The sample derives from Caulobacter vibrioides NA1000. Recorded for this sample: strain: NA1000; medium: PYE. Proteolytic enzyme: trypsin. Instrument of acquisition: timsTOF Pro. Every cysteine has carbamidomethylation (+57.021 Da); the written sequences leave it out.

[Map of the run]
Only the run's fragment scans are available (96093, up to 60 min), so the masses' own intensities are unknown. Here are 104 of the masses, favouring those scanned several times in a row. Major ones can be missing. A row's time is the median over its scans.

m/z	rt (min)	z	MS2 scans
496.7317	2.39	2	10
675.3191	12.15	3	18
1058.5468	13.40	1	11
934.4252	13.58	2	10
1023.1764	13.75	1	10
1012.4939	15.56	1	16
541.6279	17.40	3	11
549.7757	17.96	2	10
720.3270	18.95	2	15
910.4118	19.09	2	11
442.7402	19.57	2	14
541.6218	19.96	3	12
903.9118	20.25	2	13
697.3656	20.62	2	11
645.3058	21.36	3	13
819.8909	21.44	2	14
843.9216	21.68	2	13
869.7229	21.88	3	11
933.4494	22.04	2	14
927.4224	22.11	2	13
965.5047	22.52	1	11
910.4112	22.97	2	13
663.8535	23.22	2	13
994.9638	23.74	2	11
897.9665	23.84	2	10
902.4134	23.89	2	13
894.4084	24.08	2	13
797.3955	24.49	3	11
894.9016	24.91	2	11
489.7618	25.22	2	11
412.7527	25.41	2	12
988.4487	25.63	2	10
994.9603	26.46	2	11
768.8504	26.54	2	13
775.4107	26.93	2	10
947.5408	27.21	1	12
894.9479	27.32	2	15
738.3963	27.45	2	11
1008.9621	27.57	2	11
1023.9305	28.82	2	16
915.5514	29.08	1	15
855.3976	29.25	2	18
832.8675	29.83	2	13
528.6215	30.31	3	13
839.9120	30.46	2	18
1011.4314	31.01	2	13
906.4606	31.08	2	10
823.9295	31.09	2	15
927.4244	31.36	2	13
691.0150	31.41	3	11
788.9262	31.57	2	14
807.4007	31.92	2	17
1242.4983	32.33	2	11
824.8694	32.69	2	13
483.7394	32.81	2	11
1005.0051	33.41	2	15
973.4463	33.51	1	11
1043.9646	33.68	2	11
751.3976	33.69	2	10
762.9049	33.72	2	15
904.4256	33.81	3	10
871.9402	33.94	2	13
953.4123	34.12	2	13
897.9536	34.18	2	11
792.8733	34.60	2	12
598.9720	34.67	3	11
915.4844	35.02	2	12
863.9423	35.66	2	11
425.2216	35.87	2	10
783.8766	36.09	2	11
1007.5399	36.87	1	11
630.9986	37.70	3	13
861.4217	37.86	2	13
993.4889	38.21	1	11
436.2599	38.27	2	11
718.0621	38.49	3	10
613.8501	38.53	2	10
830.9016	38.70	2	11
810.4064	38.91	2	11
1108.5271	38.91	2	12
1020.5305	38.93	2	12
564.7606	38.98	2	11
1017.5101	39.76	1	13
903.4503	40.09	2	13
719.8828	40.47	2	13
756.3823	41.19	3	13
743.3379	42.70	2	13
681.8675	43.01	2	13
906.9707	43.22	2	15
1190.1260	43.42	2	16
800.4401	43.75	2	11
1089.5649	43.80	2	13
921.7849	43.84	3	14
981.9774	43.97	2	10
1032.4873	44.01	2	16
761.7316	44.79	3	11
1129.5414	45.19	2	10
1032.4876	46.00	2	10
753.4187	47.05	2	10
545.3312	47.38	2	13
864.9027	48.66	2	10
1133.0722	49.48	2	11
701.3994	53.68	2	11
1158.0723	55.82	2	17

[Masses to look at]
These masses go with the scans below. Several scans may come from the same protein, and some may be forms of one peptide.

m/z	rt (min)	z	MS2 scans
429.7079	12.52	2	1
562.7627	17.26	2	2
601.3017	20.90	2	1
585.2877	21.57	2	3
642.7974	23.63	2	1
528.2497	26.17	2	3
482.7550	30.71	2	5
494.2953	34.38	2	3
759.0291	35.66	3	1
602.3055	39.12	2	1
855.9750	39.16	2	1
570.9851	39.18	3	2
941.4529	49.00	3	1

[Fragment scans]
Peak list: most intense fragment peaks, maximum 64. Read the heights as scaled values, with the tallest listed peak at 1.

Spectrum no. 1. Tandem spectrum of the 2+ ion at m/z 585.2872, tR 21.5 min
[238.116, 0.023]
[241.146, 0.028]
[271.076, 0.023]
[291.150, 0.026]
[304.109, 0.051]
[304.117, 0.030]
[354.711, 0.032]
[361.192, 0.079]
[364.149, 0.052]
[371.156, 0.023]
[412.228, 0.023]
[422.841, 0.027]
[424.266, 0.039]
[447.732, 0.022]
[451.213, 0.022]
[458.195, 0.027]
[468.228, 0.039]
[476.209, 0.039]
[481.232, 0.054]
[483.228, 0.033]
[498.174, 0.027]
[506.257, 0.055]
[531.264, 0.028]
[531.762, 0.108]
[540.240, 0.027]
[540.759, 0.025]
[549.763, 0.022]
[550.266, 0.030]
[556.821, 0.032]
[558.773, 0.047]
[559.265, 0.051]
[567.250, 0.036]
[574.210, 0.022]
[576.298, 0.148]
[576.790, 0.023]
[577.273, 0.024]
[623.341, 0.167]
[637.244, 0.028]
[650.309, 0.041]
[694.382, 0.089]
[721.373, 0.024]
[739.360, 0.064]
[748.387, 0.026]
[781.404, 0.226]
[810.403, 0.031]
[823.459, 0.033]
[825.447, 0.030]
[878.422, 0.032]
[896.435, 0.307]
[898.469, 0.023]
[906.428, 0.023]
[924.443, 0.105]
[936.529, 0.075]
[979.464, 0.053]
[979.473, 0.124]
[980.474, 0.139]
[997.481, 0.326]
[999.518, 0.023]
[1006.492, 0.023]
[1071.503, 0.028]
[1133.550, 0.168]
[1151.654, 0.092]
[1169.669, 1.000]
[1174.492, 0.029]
Annotation: 623.34: y5; 694.38: y6 +A; 781.40: y7 +S; 896.44: y8 +D; 997.48: y9 +T; 549.76: y10^2 +T; 878.42: y8-H2O; 979.47: y9-H2O; 980.47: y9-NH3; 540.76: y10-H2O^2; 371.16: b4-H2O; 458.20: b5-H2O; 364.15: internal-AYE
Proposed peptide: ATTDSAYEALK (confidence 0.99)
Likely also present: VFNAYATKDAA, 2+, precursor 585.79. Ions: 576.30: y6; 739.36: y7; 810.40: y8; 924.44: y9; 1071.50: y10

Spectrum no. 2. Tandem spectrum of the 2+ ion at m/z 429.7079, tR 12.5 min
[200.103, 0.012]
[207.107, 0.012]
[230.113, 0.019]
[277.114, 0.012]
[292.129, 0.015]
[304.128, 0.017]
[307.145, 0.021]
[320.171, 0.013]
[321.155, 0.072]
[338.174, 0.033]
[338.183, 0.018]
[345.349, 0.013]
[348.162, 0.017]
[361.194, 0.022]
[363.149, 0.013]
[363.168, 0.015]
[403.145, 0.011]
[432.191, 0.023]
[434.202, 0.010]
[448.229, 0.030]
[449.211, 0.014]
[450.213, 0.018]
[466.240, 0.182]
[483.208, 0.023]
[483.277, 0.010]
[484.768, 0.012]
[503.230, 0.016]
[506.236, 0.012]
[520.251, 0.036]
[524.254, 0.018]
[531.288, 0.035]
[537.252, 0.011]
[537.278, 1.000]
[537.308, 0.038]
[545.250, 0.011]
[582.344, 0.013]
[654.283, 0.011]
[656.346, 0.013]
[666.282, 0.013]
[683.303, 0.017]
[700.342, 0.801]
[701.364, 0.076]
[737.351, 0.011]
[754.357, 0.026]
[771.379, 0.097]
Annotation: 338.18: y2 +YR; 466.24: y3 +Q; 537.28: y4 +A; 700.34: y5 +Y; 771.38: y6 +A; 320.17: y2-H2O; 321.16: y2-NH3; 448.23: y3-H2O; 449.21: y3-NH3; 520.25: y4-NH3; 754.36: y6-NH3; 304.13: b3-H2O; 503.23: b5-H2O; 666.28: b6-H2O; 200.10: internal-AQ; 292.13: internal-QY; 363.17: internal-YAQ; 434.20: internal-AYAQ
Proposed peptide: SAYAQYR (confidence 0.99)

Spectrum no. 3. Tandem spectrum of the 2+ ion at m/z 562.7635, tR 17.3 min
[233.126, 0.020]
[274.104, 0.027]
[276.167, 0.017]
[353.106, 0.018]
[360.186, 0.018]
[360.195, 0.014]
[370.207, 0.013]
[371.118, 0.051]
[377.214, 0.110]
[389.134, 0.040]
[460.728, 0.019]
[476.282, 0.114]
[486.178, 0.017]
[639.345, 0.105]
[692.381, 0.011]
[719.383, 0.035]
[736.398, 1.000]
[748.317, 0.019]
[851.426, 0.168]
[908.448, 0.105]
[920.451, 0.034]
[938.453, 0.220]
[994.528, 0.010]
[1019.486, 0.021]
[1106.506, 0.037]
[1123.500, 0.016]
Annotation: 276.17: y2 +TR; 377.21: y3 +T; 476.28: y4 +V; 639.35: y5 +Y; 736.40: y6 +P; 851.43: y7 +D; 938.45: y8 +S; 274.10: b3 +DAS; 389.13: b4 +D; 486.18: b5 +P; 748.32: b7 +YV; 360.19: y3-NH3; 920.45: y8-H2O; 460.73: y8-H2O^2; 371.12: b4-H2O
Proposed peptide: DASDPYVTTR (confidence 0.99)

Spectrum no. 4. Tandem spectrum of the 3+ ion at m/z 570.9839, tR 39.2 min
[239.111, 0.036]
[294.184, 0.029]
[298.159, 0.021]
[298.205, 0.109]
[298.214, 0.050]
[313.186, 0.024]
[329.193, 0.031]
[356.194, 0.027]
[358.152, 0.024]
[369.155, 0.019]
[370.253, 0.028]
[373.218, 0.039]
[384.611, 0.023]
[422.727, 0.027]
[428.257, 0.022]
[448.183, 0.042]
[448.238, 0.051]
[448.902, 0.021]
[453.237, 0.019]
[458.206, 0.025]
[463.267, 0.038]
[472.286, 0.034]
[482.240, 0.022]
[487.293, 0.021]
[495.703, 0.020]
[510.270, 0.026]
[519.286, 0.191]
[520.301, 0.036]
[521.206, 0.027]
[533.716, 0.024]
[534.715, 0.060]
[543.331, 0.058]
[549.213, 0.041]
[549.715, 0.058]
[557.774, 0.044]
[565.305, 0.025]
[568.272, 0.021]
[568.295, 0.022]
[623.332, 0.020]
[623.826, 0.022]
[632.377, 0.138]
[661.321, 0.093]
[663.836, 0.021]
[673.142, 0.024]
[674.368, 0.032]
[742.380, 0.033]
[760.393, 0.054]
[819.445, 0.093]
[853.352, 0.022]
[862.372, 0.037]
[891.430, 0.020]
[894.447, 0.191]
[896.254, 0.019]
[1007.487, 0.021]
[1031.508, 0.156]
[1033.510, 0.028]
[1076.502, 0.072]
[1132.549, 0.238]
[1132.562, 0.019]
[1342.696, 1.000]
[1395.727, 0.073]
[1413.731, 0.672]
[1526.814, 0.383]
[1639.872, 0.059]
Annotation: 373.22: y3 +TPR; 472.29: y4 +V; 543.33: y5 +A; 674.37: y6 +M; 894.45: y8 +GY; 1031.51: y9 +H; 1132.56: y10 +T; 623.33: y11^2 +I; 1342.70: y12 +P; 1413.73: y13 +A; 1526.81: y14 +L; 1639.87: y15 +L; 298.21: b3 +ALL; 519.29: b10^2; 356.19: y3-NH3; 557.77: y10-H2O^2; 1395.73: y13-H2O; 565.31: parent-NH3^3; 239.11: internal-TH; 358.15: internal-HGY
Proposed peptide: ALLAPITHGYMAVTPR (confidence 0.99)

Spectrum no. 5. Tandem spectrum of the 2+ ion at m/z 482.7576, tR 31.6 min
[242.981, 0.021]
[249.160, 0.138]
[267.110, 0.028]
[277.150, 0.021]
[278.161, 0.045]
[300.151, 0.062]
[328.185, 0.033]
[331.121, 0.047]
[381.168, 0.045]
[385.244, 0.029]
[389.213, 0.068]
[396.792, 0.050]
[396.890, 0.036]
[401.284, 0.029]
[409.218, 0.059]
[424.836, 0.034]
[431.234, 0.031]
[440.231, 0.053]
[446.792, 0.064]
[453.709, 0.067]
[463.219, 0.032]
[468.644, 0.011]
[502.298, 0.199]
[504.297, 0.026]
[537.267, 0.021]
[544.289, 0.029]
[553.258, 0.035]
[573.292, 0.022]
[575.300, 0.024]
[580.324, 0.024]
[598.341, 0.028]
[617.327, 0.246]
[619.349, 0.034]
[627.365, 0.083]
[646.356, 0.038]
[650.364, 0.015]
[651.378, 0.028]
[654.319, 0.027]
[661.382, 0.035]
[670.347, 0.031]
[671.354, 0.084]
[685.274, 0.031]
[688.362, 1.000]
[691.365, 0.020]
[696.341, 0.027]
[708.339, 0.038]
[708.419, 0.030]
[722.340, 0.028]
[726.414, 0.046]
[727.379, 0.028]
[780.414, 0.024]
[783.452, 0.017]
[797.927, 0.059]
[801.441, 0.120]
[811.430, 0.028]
Annotation: 389.21: y3 +VDR; 502.30: y4 +L; 617.33: y5 +D; 688.36: y6 +A; 801.44: y7 +L; 277.15: b2 +YL; 463.22: b4 +AD; 670.35: y6-H2O; 249.16: a2; 328.19: internal-DLV
Proposed peptide: YLADLVDR (confidence 0.99)

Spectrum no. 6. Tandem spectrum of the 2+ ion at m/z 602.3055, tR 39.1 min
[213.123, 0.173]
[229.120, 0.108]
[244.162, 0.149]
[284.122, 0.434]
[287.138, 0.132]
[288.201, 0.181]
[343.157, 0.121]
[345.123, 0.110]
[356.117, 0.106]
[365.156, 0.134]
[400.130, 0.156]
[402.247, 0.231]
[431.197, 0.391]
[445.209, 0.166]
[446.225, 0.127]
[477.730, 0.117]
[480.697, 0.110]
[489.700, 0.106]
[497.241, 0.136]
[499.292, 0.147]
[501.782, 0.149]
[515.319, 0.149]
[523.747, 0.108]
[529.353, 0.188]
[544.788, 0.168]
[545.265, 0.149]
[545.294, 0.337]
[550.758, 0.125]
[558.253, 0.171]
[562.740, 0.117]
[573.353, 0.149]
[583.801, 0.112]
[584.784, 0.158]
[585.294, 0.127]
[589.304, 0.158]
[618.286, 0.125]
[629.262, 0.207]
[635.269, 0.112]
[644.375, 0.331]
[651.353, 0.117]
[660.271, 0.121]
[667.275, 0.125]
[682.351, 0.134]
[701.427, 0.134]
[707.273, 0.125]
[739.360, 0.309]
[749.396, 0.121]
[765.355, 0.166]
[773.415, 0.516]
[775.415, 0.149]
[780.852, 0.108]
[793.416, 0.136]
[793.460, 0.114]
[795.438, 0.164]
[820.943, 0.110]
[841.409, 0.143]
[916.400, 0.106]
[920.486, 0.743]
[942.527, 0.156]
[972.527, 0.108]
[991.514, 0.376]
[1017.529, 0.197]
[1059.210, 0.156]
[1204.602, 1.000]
Annotation: 288.20: y2 +LR; 402.25: y4 +GG; 644.38: y6 +EL; 773.42: y7 +E; 920.49: y8 +F; 991.51: y9 +A; 544.79: y10^2 +P; 284.12: b3 +DPA; 431.20: b4 +F; 916.40: b9; 445.21: internal-PAFE
Proposed peptide: DPAFEELGGLR (confidence 0.99)

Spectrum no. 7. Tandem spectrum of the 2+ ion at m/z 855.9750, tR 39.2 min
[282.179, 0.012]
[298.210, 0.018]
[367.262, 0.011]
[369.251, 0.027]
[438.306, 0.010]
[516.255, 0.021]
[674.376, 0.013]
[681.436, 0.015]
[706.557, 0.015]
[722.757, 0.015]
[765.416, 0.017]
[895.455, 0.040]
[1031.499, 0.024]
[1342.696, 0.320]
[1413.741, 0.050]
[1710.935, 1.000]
The same neutral mass as scan 4, in a different charge state and at about the same time. The peaks in common include scan 4's b3, y6, y9, y12 and y13.
Annotation: 674.38: y6; 1031.50: y9 +HGY; 516.26: y9^2; 1342.70: y12 +PIT; 1413.74: y13 +A; 298.21: b3 +ALL; 369.25: b4 +A; 1710.94: parent
Proposed peptide: ALLAPITHGYMAVTPR (confidence 0.90)

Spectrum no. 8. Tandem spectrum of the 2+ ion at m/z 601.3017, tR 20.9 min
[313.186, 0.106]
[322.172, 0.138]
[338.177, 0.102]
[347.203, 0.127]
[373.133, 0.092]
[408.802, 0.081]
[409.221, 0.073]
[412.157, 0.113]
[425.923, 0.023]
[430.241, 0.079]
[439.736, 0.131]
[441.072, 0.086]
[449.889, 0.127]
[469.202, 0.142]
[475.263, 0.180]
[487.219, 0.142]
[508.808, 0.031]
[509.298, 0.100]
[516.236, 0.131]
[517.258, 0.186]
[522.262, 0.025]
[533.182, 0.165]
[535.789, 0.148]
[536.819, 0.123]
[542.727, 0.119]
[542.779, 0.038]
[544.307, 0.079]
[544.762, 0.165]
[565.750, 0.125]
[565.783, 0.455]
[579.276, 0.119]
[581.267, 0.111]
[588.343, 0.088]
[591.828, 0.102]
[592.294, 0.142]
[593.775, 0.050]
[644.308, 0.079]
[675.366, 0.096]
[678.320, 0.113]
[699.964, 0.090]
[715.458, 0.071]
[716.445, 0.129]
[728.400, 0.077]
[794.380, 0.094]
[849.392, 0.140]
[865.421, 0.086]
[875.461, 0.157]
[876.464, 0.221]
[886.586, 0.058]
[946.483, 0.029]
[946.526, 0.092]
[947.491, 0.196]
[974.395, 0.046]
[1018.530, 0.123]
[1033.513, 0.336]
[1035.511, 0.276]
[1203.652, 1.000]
Annotation: 409.22: y3 +YAR; 581.27: y5 +GD; 794.38: y7 +NV; 865.42: y8 +A; 1033.51: y10 +PA; 517.26: y10^2; 565.78: y11^2 +P; 522.26: b6; 592.29: parent-H2O^2
Proposed peptide: APPAANVGDYAR (confidence 0.99)
Likely also present: LAAAEASIQTAR, 2+, precursor 601.33. Ions: 347.20: y3; 475.26: y4; 588.34: y5; 875.46: y8

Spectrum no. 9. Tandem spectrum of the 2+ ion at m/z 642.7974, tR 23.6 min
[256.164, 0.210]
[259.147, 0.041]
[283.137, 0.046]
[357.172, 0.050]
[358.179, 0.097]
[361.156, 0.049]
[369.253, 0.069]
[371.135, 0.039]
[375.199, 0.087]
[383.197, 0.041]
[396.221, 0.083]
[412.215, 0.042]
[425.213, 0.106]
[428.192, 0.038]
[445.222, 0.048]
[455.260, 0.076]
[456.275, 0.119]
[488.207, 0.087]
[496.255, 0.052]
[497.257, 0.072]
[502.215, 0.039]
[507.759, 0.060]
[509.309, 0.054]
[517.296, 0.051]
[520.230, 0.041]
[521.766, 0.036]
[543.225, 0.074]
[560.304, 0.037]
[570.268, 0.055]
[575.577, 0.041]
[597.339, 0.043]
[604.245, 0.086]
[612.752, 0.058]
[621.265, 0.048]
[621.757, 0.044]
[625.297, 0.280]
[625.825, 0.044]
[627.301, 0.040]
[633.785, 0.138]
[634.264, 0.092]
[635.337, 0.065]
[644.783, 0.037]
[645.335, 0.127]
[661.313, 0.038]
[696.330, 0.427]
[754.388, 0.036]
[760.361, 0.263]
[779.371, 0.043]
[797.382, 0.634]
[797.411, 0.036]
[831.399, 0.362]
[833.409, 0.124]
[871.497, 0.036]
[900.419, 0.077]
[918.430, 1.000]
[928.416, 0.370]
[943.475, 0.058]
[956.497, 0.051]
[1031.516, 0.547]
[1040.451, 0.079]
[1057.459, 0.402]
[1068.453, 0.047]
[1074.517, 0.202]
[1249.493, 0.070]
Annotation: 425.21: y3 +YSR; 496.26: y4 +A; 625.30: y5 +E; 696.33: y6 +A; 797.38: y7 +T; 928.42: y8 +M; 1057.46: y9 +E; 357.17: b4; 779.37: y7-H2O; 1040.45: y9-NH3; 520.23: y9-H2O^2; 633.79: parent-H2O^2
Proposed peptide: GAVEMTAEAYSR (confidence 0.99)

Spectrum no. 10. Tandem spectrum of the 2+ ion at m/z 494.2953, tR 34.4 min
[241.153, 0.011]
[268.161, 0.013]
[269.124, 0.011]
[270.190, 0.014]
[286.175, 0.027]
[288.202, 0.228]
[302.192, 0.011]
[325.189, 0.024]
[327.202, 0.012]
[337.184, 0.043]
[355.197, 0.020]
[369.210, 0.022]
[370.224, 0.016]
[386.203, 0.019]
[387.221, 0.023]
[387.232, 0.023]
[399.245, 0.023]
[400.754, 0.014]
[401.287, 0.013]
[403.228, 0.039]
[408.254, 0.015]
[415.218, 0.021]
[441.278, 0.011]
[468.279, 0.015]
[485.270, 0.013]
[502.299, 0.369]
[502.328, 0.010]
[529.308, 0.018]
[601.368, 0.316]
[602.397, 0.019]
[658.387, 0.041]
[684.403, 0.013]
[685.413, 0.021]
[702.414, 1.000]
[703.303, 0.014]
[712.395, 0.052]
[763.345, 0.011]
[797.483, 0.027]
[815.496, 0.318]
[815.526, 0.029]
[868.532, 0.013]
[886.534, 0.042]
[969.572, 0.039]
Annotation: 288.20: y2 +LR; 403.23: y3 +D; 502.30: y4 +V; 601.37: y5 +V; 702.41: y6 +T; 815.50: y7 +I; 408.25: y7^2; 886.53: y8 +A; 286.18: b3 +TAI; 387.22: b4 +T; 270.19: y2-H2O; 386.20: y3-NH3; 485.27: y4-NH3; 684.40: y6-H2O; 797.48: y7-H2O; 399.25: y7-H2O^2; 868.53: y8-H2O; 268.16: b3-H2O; 369.21: b4-H2O; 468.28: b5-H2O; 415.22: internal-TVVD
Proposed peptide: TAITVVDLR (confidence 0.99)

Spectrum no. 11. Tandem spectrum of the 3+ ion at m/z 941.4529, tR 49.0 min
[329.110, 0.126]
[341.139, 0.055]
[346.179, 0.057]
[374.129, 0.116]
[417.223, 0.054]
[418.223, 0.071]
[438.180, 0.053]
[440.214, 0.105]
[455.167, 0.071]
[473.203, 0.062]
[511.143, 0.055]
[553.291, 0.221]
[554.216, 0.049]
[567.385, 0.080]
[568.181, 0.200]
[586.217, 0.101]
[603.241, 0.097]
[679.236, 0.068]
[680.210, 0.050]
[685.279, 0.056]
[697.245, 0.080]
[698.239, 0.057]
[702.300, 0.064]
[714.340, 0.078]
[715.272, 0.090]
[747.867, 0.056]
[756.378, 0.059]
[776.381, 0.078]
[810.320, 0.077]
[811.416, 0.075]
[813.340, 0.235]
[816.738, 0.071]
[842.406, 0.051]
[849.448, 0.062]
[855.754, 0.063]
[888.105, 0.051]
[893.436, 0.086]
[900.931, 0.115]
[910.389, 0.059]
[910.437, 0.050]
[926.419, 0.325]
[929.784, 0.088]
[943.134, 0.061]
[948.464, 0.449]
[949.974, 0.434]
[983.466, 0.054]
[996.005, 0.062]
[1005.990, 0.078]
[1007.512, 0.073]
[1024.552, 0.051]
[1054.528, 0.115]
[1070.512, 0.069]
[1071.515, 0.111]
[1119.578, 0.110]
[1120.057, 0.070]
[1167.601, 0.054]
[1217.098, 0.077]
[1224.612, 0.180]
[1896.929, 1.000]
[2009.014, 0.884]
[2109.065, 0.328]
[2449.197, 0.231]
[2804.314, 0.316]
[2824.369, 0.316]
Annotation: no assignments
Proposed peptide: no peptide assigned
Some peaks fit a peptide that may have been co-isolated: SGDNPDQVIPGLMAVGEAACVSVHGANR, 3+, precursor 941.12. Ions: 374.13: b4; 417.22: y4; 813.34: b8; 926.42: b9; 1070.51: y10; 2009.01: y20

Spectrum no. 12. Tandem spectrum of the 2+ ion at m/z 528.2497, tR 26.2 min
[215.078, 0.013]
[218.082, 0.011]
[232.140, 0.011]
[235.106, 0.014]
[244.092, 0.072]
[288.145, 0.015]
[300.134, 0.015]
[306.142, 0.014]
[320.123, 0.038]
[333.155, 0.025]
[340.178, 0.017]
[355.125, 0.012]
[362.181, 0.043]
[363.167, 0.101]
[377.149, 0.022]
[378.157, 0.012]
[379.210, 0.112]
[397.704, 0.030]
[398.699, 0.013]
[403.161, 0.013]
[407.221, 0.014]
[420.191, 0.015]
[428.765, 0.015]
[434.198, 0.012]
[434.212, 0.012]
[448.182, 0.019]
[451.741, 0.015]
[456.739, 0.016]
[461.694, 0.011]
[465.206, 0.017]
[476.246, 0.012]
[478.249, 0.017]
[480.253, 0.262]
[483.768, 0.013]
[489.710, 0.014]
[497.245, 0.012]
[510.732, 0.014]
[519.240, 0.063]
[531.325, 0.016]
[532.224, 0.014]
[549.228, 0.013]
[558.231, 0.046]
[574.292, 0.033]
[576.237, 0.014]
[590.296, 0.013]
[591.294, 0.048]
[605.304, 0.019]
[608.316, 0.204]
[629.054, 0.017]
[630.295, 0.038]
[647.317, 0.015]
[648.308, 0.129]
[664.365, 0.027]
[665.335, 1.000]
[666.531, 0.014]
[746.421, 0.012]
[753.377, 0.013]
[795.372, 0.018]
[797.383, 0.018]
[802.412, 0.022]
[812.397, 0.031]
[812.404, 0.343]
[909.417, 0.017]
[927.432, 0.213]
Annotation: 232.14: y2 +GR; 379.21: y3 +F; 480.25: y4 +T; 608.32: y5 +Q; 665.34: y6 +G; 812.40: y7 +F; 927.43: y8 +D; 244.09: b3 +GAD; 448.18: b5 +FG; 576.24: b6 +Q; 362.18: y3-NH3; 591.29: y5-NH3; 648.31: y6-NH3; 795.37: y7-NH3; 397.70: y7-H2O^2; 909.42: y8-H2O; 558.23: b6-H2O; 519.24: parent-H2O^2; 320.12: internal-DFG; 333.16: internal-FGQ
Proposed peptide: GADFGQTFGR (confidence 0.99)

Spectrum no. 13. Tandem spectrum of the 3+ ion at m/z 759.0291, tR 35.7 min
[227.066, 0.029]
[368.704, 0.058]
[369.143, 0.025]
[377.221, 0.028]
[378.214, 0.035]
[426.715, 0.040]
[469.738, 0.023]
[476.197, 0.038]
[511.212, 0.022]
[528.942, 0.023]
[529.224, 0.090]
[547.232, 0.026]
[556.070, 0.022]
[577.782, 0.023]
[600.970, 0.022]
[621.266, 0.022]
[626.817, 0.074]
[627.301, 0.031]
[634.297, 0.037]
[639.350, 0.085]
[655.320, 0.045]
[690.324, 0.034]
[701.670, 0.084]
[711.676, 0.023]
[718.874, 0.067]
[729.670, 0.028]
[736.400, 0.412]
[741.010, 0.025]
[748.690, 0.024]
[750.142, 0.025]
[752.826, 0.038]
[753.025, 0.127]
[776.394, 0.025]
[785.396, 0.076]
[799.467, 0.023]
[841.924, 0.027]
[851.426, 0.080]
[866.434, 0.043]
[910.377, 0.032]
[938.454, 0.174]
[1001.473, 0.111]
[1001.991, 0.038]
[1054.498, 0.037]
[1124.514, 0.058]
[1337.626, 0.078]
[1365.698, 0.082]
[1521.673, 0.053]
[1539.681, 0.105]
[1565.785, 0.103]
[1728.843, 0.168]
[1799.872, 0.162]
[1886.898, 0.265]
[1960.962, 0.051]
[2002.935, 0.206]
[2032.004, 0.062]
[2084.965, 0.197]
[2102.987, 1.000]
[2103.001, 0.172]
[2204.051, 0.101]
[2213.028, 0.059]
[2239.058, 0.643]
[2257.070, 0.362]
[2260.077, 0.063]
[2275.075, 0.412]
Relative to scan 1, this peptide measures about 1105.51 Da heavier. Shifted by that mass: that scan's y5 to 1728.84 (y15 here), y6 to 1799.87 (y16 here), y7 to 1886.90 (y17 here), y9 to 2102.99 (y19 here).
Annotation: 377.22: y3 +TTR; 639.35: y5 +YV; 736.40: y6 +P; 368.70: y6^2; 851.43: y7 +D; 938.45: y8 +S; 469.74: y8^2; 1124.51: y10 +DA; 626.82: y11^2 +K; 1365.70: y12 +L; 718.87: y13^2 +A; 1565.79: y14 +E; 1728.84: y15 +Y; 1799.87: y16 +A; 1886.90: y17 +S; 1001.47: y18^2 +D; 2102.99: y19 +T; 701.67: y19^3; 2204.05: y20 +T; 476.20: b5; 547.23: b6 +A; 910.38: b9 +YEA; 1337.63: b13; 1539.68: b15 +SD; 2084.97: y19-H2O; 529.22: b6-H2O; 1521.67: b15-H2O; 753.03: parent-H2O^3; 2275.08: parent
Proposed peptide: ATTDSAYEALKDASDPYVTTR (confidence 0.99)

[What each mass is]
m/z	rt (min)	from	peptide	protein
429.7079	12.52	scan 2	SAYAQYR	Outer membrane lipoprotein (A0A0H3CCK7)
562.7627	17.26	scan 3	DASDPYVTTR	Outer membrane lipoprotein (A0A0H3CCK7)
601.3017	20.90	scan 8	APPAANVGDYAR	Replicative DNA helicase (A0A0H3C7A8)
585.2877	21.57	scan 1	ATTDSAYEALK	Outer membrane lipoprotein (A0A0H3CCK7)
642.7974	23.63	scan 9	GAVEMTAEAYSR	Replicative DNA helicase (A0A0H3C7A8)
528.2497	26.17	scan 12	GADFGQTFGR	Outer membrane lipoprotein (A0A0H3CCK7)
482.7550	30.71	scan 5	YLADLVDR	Replicative DNA helicase (A0A0H3C7A8)
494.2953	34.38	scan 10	TAITVVDLR	Outer membrane lipoprotein (A0A0H3CCK7)
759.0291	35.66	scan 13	ATTDSAYEALKDASDPYVTTR	Outer membrane lipoprotein (A0A0H3CCK7)
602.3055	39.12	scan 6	DPAFEELGGLR	Replicative DNA helicase (A0A0H3C7A8)
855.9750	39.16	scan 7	ALLAPITHGYMAVTPR	Outer membrane lipoprotein (A0A0H3CCK7)
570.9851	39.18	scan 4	ALLAPITHGYMAVTPR	Outer membrane lipoprotein (A0A0H3CCK7)
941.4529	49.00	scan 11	unassigned	-

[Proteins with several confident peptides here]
- Scans 1, 2, 3, 4, 7, 10, 12 and 13: 7 peptides of Outer membrane lipoprotein (CCNA_03806, A0A0H3CCK7). These scans cover residues 81-96, 158-167 and 217-253 of its 286 residues.
- Scans 5, 6, 8 and 9: 4 peptides of Replicative DNA helicase (CCNA_01737, A0A0H3C7A8). These scans cover residues 91-121 and 186-197 of its 507 residues.